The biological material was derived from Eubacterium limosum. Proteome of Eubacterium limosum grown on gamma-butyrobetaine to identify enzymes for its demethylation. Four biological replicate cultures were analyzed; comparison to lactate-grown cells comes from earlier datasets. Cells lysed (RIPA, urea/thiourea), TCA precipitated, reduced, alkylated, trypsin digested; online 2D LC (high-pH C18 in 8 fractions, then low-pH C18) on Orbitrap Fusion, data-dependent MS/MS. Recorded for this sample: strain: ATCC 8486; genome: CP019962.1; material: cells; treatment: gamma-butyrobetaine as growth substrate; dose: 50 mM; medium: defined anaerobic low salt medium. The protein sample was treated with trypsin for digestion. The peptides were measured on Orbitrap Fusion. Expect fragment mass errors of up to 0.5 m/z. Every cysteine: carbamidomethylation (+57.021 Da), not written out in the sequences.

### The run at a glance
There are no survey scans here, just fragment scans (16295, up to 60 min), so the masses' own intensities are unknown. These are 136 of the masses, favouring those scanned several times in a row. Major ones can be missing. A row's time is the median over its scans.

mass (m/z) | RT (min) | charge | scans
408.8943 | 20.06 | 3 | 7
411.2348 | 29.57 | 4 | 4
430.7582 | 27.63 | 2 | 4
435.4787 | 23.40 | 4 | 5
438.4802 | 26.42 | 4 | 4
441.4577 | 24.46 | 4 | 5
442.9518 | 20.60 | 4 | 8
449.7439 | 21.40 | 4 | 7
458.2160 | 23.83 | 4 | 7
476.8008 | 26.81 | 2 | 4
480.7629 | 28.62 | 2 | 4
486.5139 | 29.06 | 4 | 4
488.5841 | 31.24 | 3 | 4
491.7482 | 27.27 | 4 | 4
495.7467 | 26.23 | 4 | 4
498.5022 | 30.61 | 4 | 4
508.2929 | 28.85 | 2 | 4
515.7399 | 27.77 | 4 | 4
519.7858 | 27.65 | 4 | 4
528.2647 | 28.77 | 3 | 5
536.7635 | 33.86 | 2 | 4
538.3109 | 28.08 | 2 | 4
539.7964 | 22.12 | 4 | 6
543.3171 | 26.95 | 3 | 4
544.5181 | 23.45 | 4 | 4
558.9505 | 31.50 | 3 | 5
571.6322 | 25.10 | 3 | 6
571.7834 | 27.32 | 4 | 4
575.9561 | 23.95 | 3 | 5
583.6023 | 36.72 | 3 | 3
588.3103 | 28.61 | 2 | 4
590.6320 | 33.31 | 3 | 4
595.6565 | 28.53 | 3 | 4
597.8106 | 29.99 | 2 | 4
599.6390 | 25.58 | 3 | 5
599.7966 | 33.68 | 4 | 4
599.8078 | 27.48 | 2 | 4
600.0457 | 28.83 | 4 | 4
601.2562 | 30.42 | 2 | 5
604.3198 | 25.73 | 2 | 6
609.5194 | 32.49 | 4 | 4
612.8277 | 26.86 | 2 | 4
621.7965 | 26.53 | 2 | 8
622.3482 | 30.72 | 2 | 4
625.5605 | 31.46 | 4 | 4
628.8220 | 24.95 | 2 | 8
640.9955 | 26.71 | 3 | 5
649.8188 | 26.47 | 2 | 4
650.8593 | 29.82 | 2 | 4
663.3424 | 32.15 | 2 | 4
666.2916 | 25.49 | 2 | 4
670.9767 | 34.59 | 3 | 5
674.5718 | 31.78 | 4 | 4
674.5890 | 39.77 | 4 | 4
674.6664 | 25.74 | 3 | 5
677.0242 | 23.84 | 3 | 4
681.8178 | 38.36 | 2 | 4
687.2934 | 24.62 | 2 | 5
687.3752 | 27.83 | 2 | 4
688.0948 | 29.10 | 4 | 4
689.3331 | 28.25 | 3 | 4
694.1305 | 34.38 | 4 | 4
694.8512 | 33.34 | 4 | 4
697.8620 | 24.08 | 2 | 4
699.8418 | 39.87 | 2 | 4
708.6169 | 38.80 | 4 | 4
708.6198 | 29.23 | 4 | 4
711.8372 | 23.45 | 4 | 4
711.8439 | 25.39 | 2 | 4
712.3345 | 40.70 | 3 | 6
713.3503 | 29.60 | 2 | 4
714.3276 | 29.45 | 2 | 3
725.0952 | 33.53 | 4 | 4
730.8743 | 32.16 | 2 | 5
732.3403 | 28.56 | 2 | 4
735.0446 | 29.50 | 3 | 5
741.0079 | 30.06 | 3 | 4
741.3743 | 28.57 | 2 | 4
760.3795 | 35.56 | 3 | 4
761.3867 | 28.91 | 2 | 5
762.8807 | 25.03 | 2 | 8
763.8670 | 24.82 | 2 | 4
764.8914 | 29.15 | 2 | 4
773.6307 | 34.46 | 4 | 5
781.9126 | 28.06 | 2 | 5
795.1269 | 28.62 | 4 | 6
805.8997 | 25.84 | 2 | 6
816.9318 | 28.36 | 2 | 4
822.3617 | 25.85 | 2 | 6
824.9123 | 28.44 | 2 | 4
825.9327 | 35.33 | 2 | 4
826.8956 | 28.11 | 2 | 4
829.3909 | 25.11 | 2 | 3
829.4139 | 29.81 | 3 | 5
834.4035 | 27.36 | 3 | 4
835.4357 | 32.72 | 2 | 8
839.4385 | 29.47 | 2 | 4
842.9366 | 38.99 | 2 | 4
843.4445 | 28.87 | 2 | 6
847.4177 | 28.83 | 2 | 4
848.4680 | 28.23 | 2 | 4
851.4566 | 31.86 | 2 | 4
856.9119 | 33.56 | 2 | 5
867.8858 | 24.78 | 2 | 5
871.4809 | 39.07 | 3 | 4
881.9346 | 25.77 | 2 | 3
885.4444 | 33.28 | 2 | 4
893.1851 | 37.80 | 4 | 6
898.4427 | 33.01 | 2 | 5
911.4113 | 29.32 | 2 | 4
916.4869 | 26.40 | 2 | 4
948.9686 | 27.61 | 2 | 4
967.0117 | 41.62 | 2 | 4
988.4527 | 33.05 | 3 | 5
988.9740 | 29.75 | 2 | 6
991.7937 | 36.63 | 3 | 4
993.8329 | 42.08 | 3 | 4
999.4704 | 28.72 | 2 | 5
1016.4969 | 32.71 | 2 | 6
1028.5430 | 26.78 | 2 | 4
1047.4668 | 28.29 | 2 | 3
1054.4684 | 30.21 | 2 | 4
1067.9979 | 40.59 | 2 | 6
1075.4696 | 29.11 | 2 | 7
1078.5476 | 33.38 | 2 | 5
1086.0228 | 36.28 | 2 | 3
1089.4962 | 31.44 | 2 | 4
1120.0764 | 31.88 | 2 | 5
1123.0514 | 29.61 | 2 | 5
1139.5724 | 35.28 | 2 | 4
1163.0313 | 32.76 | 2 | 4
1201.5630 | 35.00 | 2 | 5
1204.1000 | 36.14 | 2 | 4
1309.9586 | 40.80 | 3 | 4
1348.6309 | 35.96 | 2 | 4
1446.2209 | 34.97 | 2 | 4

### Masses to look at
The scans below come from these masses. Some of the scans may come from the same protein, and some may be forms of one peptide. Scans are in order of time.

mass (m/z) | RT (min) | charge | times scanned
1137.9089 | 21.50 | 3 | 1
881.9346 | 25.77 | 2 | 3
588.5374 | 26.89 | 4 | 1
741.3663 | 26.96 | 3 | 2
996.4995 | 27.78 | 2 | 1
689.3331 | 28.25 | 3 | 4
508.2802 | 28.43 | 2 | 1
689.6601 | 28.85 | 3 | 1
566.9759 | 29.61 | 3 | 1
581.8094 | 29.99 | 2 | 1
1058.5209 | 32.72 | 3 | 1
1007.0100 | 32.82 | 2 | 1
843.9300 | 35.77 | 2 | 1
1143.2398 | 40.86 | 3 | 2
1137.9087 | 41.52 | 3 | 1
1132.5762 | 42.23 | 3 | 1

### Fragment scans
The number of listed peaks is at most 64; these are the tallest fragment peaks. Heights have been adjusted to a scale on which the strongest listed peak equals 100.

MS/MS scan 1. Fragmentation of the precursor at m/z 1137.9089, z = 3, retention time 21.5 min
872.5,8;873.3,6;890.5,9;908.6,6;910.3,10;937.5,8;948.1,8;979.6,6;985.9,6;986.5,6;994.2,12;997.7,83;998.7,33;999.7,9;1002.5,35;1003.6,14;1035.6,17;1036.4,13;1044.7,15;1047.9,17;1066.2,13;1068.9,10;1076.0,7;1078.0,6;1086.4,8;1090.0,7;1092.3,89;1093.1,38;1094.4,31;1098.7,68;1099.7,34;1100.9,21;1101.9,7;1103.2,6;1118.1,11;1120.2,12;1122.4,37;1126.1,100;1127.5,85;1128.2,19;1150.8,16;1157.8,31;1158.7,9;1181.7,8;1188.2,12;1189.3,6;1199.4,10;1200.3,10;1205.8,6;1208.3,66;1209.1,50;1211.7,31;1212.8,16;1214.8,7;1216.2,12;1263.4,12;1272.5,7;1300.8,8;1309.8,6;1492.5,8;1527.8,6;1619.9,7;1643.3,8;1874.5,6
Explained peaks:
997.7: y_9
1098.7: y_10
1211.7: y_11
1205.8: y_22++
1002.5: b_9
937.5: b_17++
994.2: b_18++
1044.7: b_19++
1157.8: b_21++
1208.3: b_22++
979.6: y_9-H2O
1035.6: b_19-H2O++
1092.3: b_20-H2O++
1199.4: b_22-H2O++
998.7: y_9 isotope
1003.6: b_9 isotope
1099.7: y_10 isotope
1212.8: y_11 isotope
Sequence: LPEGVEMVM(ox)PGDNVEMEITLITPIAIEEGLR [long shot]; LPEGVEM(ox)VMPGDNVEMEITLITPIAIEEGLR [long shot]
These differ only in where the modification sits.
Source protein: Elongation factor Tu (tuf, A0AAC9QSY0), if the peptide is right

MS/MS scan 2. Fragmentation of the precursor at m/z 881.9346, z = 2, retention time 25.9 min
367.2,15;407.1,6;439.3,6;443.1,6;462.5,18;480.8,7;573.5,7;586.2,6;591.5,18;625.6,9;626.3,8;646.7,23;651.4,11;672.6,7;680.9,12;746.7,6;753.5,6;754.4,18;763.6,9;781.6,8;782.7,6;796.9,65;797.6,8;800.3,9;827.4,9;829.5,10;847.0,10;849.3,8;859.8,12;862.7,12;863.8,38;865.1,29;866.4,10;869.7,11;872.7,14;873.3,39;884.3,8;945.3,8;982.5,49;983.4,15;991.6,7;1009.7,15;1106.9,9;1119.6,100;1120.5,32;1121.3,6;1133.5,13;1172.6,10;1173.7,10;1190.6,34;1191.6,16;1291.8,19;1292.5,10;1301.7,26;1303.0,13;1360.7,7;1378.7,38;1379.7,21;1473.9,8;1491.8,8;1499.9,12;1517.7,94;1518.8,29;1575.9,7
Explained peaks:
591.5: y_5
754.4: y_6
982.5: y_8
1119.6: y_9
1190.6: y_10
1291.8: y_11
646.7: y_11++
1378.7: y_12
1491.8: y_13
746.7: y_13++
796.9: y_14++
573.5: b_6
781.6: b_8
1009.7: b_10
1301.7: b_12
651.4: b_12++
1517.7: b_14
866.4: y_7-NH3
1360.7: y_12-H2O
680.9: y_12-H2O++
1473.9: y_13-H2O
1575.9: y_14-NH3
367.2: b_4-H2O
626.3: b_7-H2O
763.6: b_8-H2O
991.6: b_10-H2O
753.5: a_8
1172.6: b_11 or y_10-H2O
873.3: precursor-H2O++
983.4: y_8 isotope
1120.5: y_9 isotope
1191.6: y_10 isotope
1379.7: y_12 isotope
1518.8: b_14 isotope
Sequence: GITISTAHVEYETDAR [near certain]
Source protein: Elongation factor Tu (tuf, A0AAC9QSY0)

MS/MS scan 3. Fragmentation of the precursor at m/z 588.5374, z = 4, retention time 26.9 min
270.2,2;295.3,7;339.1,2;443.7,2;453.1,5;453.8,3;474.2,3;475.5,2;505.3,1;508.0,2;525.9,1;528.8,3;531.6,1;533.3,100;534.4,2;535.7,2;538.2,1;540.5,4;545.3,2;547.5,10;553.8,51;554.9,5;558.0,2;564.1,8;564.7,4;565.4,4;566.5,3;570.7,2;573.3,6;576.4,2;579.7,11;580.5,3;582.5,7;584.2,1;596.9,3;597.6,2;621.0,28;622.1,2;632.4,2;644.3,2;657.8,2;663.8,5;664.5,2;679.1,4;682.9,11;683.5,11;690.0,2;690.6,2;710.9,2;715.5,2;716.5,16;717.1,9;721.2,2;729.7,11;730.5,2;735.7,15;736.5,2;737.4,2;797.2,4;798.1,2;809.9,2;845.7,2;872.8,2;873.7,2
Explained peaks:
679.1: y_11++
809.9: y_13++
564.1: y_14+++
621.0: y_16+++
682.9: y_18+++
716.5: y_19+++
735.7: y_20+++
683.5: b_19+++
474.2: b_5-H2O
644.3: b_7-H2O
Sequence: FGTGEAVAFDNIDKAPEERER [near certain]
Source protein: Elongation factor Tu (tuf, A0AAC9QSY0)

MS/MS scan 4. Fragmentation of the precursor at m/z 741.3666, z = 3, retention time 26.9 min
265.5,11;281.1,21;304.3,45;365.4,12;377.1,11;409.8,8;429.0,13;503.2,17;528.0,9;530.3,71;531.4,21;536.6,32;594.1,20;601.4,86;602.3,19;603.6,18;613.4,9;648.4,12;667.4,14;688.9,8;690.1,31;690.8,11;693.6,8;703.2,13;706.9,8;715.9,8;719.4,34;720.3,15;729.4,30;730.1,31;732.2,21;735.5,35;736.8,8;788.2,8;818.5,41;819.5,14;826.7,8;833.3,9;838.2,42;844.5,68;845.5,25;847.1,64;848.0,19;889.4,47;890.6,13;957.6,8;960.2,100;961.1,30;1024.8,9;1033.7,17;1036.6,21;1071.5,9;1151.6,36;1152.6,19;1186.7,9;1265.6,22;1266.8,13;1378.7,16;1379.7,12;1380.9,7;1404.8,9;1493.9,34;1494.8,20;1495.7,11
Explained peaks:
530.3: y_4
601.4: y_5
729.4: y_6
365.4: y_6++
844.5: y_7
957.6: y_8
1071.5: y_9
536.6: y_9++
1186.7: y_10
594.1: y_10++
667.4: y_11++
1404.8: y_12
703.2: y_12++
788.2: y_14++
1033.7: y_19++
648.4: b_6
719.4: b_7
818.5: b_8
409.8: b_8++
889.4: b_9
1036.6: b_10
1151.6: b_11
1265.6: b_12
1378.7: b_13
690.1: b_13++
1493.9: b_14
847.1: b_16++
826.7: y_7-H2O
838.2: b_16-H2O++
304.3: y_2 or b_2
960.2: y_18++ or b_18++
1024.8: b_19++ or y_19-H2O++
735.5: precursor-H2O+++
531.4: y_4 isotope
602.3: y_5 isotope
720.3: b_7 isotope
819.5: b_8 isotope
845.5: y_7 isotope
890.6: b_9 isotope
1152.6: b_11 isotope
1266.8: b_12 isotope
1379.7: b_13 isotope
1494.8: b_14 isotope
Sequence: RFGTGEAVAFDNIDKAPEER [near certain]
Source protein: Elongation factor Tu (tuf, A0AAC9QSY0)

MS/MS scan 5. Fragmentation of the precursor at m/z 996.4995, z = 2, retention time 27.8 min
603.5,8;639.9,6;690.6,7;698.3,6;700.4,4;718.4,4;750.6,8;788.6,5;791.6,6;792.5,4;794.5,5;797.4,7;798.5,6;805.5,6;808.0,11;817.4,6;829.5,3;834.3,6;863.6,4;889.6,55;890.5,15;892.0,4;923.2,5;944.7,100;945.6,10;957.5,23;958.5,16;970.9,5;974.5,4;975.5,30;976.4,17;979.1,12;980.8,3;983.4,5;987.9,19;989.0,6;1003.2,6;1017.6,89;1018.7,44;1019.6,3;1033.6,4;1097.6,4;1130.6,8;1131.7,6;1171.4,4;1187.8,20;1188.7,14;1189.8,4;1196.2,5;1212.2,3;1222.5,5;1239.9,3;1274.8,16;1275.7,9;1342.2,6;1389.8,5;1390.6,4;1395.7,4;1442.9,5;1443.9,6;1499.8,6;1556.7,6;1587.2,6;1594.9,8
Explained peaks:
603.5: y_6
791.6: y_8
1017.6: y_10
1130.6: y_11
1187.8: y_12
1274.8: y_13
1442.9: y_15
1499.8: y_16
750.6: y_16++
808.0: y_17++
889.6: y_18++
718.4: b_7
805.5: b_8
975.5: b_10
1389.8: b_14
700.4: b_7-H2O
957.5: b_10-H2O
987.9: precursor-H2O++
958.5: b_10-H2O isotope
976.4: b_10 isotope
1018.7: y_10 isotope
1131.7: y_11 isotope
1188.7: y_12 isotope
1275.7: y_13 isotope
1390.6: b_14 isotope
Sequence: TIYDGPASGLPETSGQGTLK [near certain]
Source protein: LPXTG-motif cell wall anchor domain-containing protein (B2M23_09170, A0AAC9QU48)

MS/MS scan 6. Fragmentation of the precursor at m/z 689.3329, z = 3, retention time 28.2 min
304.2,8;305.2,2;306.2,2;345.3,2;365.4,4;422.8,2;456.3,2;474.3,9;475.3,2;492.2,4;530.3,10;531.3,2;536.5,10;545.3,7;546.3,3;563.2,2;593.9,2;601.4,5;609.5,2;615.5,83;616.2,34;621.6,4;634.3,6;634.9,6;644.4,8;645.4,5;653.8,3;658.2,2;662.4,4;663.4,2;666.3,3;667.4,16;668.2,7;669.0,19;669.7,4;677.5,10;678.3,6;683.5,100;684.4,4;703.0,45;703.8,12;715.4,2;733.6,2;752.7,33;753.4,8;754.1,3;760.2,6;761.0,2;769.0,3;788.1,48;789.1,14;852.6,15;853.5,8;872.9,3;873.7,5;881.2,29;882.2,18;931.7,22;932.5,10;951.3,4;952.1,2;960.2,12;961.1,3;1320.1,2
Against scan 4, the neutral mass is about 156.10 Da lighter. The peaks in common include scan 4's y_4, y_5, y_6++, y_9++, y_10++, y_11++, y_12++ and y_14++. Shifted by that mass, divided by the ion's charge: scan 4's b_6 to 492.2 (b_5 here), b_7 to 563.2 (b_6 here), b_8 to 662.4 (b_7 here), b_16++ to 769.0 (b_15++ here).
Explained peaks:
304.2: y_2
530.3: y_4
601.4: y_5
365.4: y_6++
422.8: y_7++
536.5: y_9++
593.9: y_10++
667.4: y_11++
703.0: y_12++
752.7: y_13++
788.1: y_14++
852.6: y_15++
881.2: y_16++
931.7: y_17++
960.2: y_18++
306.2: b_3
492.2: b_5
563.2: b_6
662.4: b_7
769.0: b_15++
615.5: y_17-H2O+++
345.3: b_4-H2O
474.3: b_5-H2O
644.4: b_7-H2O
683.5: precursor-H2O+++
475.3: b_5-H2O isotope
531.3: y_4 isotope
663.4: b_7 isotope
Sequence: FGTGEAVAFDNIDKAPEER [near certain]
Source protein: Elongation factor Tu (tuf, A0AAC9QSY0)

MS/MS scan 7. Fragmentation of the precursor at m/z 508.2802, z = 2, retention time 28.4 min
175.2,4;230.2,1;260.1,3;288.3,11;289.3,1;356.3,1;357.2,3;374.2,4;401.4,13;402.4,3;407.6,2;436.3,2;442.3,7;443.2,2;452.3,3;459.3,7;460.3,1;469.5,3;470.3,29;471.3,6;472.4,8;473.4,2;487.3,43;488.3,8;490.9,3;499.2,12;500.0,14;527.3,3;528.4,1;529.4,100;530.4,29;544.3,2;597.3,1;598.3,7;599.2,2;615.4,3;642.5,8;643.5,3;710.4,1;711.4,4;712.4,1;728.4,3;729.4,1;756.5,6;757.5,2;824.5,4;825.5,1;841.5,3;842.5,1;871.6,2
Explained peaks:
175.2: y_1
288.3: y_2
401.4: y_3
472.4: y_4
529.4: y_5
642.5: y_6
756.5: y_7
436.3: y_8++
260.1: b_3
374.2: b_4
487.3: b_5
615.4: b_7
728.4: b_8
841.5: b_9
357.2: b_4-NH3
470.3: b_5-NH3
527.3: b_6-NH3
598.3: b_7-NH3
711.4: b_8-NH3
824.5: b_9-NH3
459.3: a_5
499.2: precursor-H2O++
402.4: y_3 isotope
471.3: b_5-NH3 isotope
473.4: y_4 isotope
488.3: b_5 isotope
528.4: b_6-NH3 isotope
530.4: y_5 isotope
599.2: b_7-NH3 isotope
643.5: y_6 isotope
712.4: b_8-NH3 isotope
729.4: b_8 isotope
757.5: y_7 isotope
825.5: b_9-NH3 isotope
842.5: b_9 isotope
Sequence: SGDNIGALLR [near certain]
Source protein: Elongation factor Tu (tuf, A0AAC9QSY0)

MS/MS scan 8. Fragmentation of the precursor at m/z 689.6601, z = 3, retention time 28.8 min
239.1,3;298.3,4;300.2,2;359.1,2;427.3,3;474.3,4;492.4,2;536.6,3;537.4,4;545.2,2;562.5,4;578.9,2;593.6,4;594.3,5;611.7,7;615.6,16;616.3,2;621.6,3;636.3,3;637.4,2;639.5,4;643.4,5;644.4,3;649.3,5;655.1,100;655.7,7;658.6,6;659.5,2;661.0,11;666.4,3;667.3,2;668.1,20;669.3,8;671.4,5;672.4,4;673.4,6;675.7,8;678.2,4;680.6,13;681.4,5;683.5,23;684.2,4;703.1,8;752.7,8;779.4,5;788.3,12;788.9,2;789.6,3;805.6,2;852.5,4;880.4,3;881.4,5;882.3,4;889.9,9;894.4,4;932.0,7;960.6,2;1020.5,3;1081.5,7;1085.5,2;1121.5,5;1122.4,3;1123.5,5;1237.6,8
Against scan 6, the neutral mass is about 0.98 Da heavier. The peaks in common include that scan's y_10++, y_12++, y_14++, y_16++, y_17++ and y_18++.
Explained peaks:
594.3: y_10++
668.1: y_11++
703.1: y_12++
788.3: y_14++
881.4: y_16++
932.0: y_17++
960.6: y_18++
880.4: b_9
661.0: b_13-H2O++
683.5: precursor-H2O+++
Sequence: FGTGEAVAFDN(deam)IDKAPEER [very likely]
Source protein: Elongation factor Tu (tuf, A0AAC9QSY0)

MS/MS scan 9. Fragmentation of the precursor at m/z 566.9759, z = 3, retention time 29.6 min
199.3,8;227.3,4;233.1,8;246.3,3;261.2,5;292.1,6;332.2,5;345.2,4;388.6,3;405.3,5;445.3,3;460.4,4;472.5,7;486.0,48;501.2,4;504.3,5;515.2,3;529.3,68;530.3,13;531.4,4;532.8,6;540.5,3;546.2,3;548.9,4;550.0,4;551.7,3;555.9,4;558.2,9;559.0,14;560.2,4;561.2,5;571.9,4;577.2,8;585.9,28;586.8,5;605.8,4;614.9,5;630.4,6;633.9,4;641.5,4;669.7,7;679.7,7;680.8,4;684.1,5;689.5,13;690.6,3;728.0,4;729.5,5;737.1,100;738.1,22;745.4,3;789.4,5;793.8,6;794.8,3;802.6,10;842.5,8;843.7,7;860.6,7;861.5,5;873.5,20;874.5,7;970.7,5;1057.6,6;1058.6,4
Explained peaks:
737.1: y_14++
227.3: b_2
1057.6: b_10
585.9: b_11++
486.0: y_14-H2O+++
199.3: a_2
529.3: y_5 or b_10++
1058.6: b_10 isotope
Sequence: LLDEGRSGDNIGALLR [near certain]
Source protein: Elongation factor Tu (tuf, A0AAC9QSY0)

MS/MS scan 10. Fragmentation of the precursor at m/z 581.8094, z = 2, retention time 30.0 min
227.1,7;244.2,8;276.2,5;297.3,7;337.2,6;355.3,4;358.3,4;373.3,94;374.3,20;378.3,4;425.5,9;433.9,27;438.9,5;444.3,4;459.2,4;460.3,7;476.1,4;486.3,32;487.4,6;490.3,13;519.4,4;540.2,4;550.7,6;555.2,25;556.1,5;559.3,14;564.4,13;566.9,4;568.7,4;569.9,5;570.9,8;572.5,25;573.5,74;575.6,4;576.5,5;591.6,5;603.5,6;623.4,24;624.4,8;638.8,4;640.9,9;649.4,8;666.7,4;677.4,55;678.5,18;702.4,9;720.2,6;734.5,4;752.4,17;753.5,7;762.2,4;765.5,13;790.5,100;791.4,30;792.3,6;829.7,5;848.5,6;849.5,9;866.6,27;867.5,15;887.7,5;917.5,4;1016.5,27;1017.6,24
Explained peaks: -
Sequence: no confident match

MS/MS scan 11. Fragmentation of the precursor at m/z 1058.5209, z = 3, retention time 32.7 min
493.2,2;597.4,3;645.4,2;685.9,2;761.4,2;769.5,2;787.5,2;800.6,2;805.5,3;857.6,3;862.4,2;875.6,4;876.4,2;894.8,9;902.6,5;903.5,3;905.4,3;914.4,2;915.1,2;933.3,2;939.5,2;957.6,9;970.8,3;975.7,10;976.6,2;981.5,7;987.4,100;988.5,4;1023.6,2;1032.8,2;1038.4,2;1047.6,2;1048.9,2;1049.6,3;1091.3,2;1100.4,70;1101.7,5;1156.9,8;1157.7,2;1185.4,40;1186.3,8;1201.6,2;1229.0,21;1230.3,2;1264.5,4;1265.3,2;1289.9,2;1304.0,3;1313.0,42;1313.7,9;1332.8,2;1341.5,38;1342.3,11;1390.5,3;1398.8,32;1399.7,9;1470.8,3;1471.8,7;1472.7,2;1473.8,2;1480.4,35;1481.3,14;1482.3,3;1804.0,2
Against scan 5, this peptide measures about 1181.56 Da heavier. Recurring here: scan 5's b_8 and b_10. Shifted by that mass, divided by the ion's charge: scan 5's y_16++ to 1341.5 (y_26++ here), y_17++ to 1398.8 (y_27++ here), y_18++ to 1480.4 (y_28++ here).
Explained peaks:
597.4: y_5
857.6: y_7
800.6: y_14++
1100.4: y_20++
1156.9: y_21++
1185.4: y_22++
1229.0: y_23++
1313.0: y_25++
875.6: y_25+++
1341.5: y_26++
894.8: y_26+++
1398.8: y_27++
1480.4: y_28++
493.2: b_4
805.5: b_8
862.4: b_9
975.7: b_10
1201.6: b_12
787.5: b_8-H2O
957.6: b_10-H2O
976.6: b_10 isotope
Sequence: TIYDGPASGLPETSGQGTLKDDIFIGEYTK [near certain]
Source protein: LPXTG-motif cell wall anchor domain-containing protein (B2M23_09170, A0AAC9QU48)

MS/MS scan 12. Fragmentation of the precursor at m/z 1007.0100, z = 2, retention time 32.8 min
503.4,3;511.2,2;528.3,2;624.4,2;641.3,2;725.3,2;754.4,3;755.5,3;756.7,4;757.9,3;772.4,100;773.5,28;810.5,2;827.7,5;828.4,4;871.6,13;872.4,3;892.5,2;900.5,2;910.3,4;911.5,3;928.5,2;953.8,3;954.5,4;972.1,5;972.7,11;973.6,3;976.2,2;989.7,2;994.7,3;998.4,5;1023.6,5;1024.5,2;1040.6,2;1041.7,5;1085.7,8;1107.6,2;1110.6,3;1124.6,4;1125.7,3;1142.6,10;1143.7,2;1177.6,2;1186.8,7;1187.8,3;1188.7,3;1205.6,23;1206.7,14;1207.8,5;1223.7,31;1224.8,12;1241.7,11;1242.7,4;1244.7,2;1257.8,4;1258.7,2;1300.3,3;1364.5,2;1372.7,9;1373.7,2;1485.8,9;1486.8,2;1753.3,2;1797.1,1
Explained peaks:
503.4: y_4
772.4: y_7
871.6: y_8
972.7: y_9
1085.7: y_10
1186.8: y_11
1257.8: y_12
1372.7: y_13
1485.8: y_14
641.3: b_6
756.7: b_7
827.7: b_8
928.5: b_9
1041.7: b_10
1142.6: b_11
1241.7: b_12
754.4: y_7-H2O
954.5: y_9-H2O
624.4: b_6-NH3
810.5: b_8-NH3
1023.6: b_10-H2O
1124.6: b_11-H2O
1223.7: b_12-H2O
773.5: y_7 isotope
872.4: y_8 isotope
973.6: y_9 isotope
1143.7: b_11 isotope
1187.8: y_11 isotope
1242.7: b_12 isotope
1258.7: y_12 isotope
1373.7: y_13 isotope
1486.8: y_14 isotope
Sequence: NDQGIIDATLTVPGDLENK [near certain]
Source protein: LPXTG-motif cell wall anchor domain-containing protein (B2M23_09170, A0AAC9QU48)

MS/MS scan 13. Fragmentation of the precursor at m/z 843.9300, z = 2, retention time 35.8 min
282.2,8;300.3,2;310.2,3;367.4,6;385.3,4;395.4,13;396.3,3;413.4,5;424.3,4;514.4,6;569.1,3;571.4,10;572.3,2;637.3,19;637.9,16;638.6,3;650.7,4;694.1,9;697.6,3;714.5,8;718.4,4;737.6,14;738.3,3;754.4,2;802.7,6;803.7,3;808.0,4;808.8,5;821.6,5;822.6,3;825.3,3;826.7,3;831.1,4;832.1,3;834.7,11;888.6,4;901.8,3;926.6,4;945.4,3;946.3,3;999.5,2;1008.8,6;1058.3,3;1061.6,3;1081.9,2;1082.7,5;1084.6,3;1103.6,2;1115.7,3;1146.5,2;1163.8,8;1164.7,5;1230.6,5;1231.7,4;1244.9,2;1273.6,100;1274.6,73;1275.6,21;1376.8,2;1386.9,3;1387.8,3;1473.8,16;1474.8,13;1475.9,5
Explained peaks:
310.2: y_2
424.3: y_3
571.4: y_4
718.4: y_5
1061.6: y_8
1273.6: y_10
637.3: y_10++
1386.9: y_11
694.1: y_11++
1473.8: y_12
737.6: y_12++
300.3: b_3
413.4: b_4
1115.7: b_10
1376.8: b_12
282.2: b_3-H2O
395.4: b_4-H2O
385.3: a_4
834.7: precursor-H2O++
396.3: b_4-H2O isotope
572.3: y_4 isotope
1274.6: y_10 isotope
1387.8: y_11 isotope
1474.8: y_12 isotope
Sequence: IVSLPDDDLFFNYK selected as M+1 [near certain]
Source protein: LPXTG-motif cell wall anchor domain-containing protein (B2M23_09170, A0AAC9QU48)

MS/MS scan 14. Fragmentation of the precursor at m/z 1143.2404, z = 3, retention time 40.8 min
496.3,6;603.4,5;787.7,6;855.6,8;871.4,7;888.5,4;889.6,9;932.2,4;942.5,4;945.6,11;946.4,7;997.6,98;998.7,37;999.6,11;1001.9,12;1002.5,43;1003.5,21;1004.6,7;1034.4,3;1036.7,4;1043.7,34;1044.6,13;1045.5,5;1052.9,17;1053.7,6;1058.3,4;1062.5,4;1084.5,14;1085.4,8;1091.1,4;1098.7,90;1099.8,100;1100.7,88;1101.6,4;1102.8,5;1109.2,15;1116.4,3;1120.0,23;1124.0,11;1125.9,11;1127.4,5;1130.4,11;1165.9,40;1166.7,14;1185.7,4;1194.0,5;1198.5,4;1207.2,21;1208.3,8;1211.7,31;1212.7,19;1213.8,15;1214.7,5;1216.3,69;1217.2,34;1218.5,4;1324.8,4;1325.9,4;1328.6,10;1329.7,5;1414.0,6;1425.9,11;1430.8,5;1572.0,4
Explained peaks:
603.4: y_5
997.6: y_9
1098.7: y_10
1211.7: y_11
1324.8: y_12
1425.9: y_13
1328.6: y_24++
496.3: b_5
871.4: b_8
1002.5: b_9
945.6: b_17++
1001.9: b_18++
1052.9: b_19++
1109.2: b_20++
1165.9: b_21++
1216.3: b_22++
1043.7: b_19-H2O++
1207.2: b_22-H2O++
998.7: y_9 isotope
1003.5: b_9 isotope
1212.7: y_11 isotope
1325.9: y_12 isotope
Sequence: LPEGVEM(ox)VMPGDNVEM(ox)EITLITPIAIEEGLR [likely]; LPEGVEMVM(ox)PGDNVEM(ox)EITLITPIAIEEGLR [long shot]
These differ only in where the modification sits.
Source protein: Elongation factor Tu (tuf, A0AAC9QSY0)

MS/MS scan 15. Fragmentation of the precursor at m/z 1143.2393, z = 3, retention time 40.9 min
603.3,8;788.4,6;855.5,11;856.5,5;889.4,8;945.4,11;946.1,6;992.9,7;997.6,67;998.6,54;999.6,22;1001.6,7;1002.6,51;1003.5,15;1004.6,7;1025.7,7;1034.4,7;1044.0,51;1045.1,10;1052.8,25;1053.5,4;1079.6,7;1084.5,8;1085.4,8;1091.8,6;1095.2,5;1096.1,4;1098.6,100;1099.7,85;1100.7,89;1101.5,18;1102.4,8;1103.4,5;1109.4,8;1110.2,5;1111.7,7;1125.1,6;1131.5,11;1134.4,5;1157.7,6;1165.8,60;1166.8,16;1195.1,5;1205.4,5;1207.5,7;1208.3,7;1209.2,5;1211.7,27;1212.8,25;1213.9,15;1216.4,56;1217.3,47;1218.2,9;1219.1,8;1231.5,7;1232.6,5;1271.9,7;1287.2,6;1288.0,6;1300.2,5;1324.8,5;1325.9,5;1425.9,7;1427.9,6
Explained peaks:
603.3: y_5
997.6: y_9
1098.6: y_10
1211.7: y_11
1324.8: y_12
1425.9: y_13
1287.2: y_23++
855.5: b_8
945.4: b_17++
1052.8: b_19++
1109.4: b_20++
1165.8: b_21++
1216.4: b_22++
992.9: b_18-H2O++
856.5: b_8 isotope
998.6: y_9 isotope
1099.7: y_10 isotope
1212.8: y_11 isotope
Sequence: LPEGVEMVM(ox)PGDNVEM(ox)EITLITPIAIEEGLR [likely]; LPEGVEM(ox)VMPGDNVEM(ox)EITLITPIAIEEGLR [long shot]
These differ only in where the modification sits.
Source protein: Elongation factor Tu (tuf, A0AAC9QSY0)

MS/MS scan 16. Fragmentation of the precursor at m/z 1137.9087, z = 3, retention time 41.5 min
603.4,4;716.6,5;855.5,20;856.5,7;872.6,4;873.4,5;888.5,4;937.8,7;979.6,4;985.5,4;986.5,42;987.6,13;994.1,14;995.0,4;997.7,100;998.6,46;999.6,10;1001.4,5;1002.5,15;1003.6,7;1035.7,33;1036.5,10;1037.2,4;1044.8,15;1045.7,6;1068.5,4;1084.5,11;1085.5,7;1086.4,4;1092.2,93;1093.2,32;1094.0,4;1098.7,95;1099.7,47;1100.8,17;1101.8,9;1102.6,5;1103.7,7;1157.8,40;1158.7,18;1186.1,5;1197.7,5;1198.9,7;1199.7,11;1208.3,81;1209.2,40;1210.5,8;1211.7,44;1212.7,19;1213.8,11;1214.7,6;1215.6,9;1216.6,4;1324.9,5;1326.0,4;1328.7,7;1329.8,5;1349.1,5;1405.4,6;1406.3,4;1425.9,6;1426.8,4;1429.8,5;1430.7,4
Explained peaks:
603.4: y_5
716.6: y_6
997.7: y_9
1098.7: y_10
1211.7: y_11
1324.9: y_12
1425.9: y_13
1328.7: y_24++
855.5: b_8
1002.5: b_9
994.1: b_18++
1044.8: b_19++
1157.8: b_21++
1208.3: b_22++
1405.4: b_26++
1035.7: b_19-H2O++
1092.2: b_20-H2O++
856.5: b_8 isotope
998.6: y_9 isotope
1003.6: b_9 isotope
1099.7: y_10 isotope
1212.7: y_11 isotope
1326.0: y_12 isotope
1426.8: y_13 isotope
Sequence: LPEGVEMVM(ox)PGDNVEMEITLITPIAIEEGLR [toss-up]; LPEGVEMVMPGDNVEM(ox)EITLITPIAIEEGLR [toss-up]
These differ only in where the modification sits.
Source protein: Elongation factor Tu (tuf, A0AAC9QSY0)

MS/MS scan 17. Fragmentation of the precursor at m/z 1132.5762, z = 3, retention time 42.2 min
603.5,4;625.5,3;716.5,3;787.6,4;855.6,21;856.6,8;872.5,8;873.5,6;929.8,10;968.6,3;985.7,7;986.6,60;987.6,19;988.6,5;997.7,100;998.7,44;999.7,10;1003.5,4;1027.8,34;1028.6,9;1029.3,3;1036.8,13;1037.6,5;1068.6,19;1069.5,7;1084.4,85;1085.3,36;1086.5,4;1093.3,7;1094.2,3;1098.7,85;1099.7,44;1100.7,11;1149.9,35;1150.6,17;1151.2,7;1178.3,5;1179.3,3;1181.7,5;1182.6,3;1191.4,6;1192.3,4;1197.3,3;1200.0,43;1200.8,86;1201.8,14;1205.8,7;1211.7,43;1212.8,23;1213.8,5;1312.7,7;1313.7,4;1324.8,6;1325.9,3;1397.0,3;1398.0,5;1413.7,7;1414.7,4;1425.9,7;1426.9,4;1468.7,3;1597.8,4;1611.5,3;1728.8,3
Explained peaks:
603.5: y_5
716.5: y_6
787.6: y_7
997.7: y_9
1098.7: y_10
1211.7: y_11
1324.8: y_12
1425.9: y_13
1205.8: y_22++
625.5: b_6
855.6: b_8
986.6: b_9
1468.7: b_14
1597.8: b_15
1728.8: b_16
929.8: b_17++
1036.8: b_19++
1093.3: b_20++
1149.9: b_21++
1200.0: b_22++
1611.5: b_30++
968.6: b_9-H2O
1027.8: b_19-H2O++
1084.4: b_20-H2O++
856.6: b_8 isotope
987.6: b_9 isotope
998.7: y_9 isotope
1099.7: y_10 isotope
1212.8: y_11 isotope
1325.9: y_12 isotope
1426.9: y_13 isotope
Sequence: LPEGVEMVMPGDNVEMEITLITPIAIEEGLR [very likely]
Source protein: Elongation factor Tu (tuf, A0AAC9QSY0)

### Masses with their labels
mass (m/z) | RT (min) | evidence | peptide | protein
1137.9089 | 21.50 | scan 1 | LPEGVEMVM(ox)PGDNVEMEITLITPIAIEEGLR (only a guess) | tuf, if the peptide is right
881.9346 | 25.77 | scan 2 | GITISTAHVEYETDAR | tuf
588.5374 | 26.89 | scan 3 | FGTGEAVAFDNIDKAPEERER | tuf
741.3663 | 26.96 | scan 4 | RFGTGEAVAFDNIDKAPEER | tuf
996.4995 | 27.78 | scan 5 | TIYDGPASGLPETSGQGTLK | LPXTG-motif cell wall anchor domain-containing protein (A0AAC9QU48)
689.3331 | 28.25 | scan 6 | FGTGEAVAFDNIDKAPEER | tuf
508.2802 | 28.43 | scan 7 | SGDNIGALLR | tuf
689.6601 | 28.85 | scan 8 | FGTGEAVAFDN(deam)IDKAPEER | tuf
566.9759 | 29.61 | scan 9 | LLDEGRSGDNIGALLR | tuf
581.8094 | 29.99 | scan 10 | not assigned | -
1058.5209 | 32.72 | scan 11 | TIYDGPASGLPETSGQGTLKDDIFIGEYTK | LPXTG-motif cell wall anchor domain-containing protein (A0AAC9QU48)
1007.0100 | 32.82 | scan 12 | NDQGIIDATLTVPGDLENK | LPXTG-motif cell wall anchor domain-containing protein (A0AAC9QU48)
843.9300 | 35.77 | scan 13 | IVSLPDDDLFFNYK selected as M+1 | LPXTG-motif cell wall anchor domain-containing protein (A0AAC9QU48)
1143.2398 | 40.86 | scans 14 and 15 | LPEGVEMVM(ox)PGDNVEM(ox)EITLITPIAIEEGLR (site uncertain) | tuf
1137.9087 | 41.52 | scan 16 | LPEGVEMVM(ox)PGDNVEMEITLITPIAIEEGLR (site uncertain) | tuf
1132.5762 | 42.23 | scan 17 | LPEGVEMVMPGDNVEMEITLITPIAIEEGLR | tuf

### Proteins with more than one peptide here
- Scans 2, 3, 4, 6, 7, 8, 9, 14, 15, 16 and 17: 7 peptides of Elongation factor Tu (tuf, A0AAC9QSY0). These scans cover residues 39-76, 267-282 and 346-376 of its 397 residues. Scan 1 may belong here too.
- Scans 5, 11, 12 and 13: 4 peptides of LPXTG-motif cell wall anchor domain-containing protein (B2M23_09170, A0AAC9QU48). These scans cover residues 45-58 and 125-173 of its 238 residues.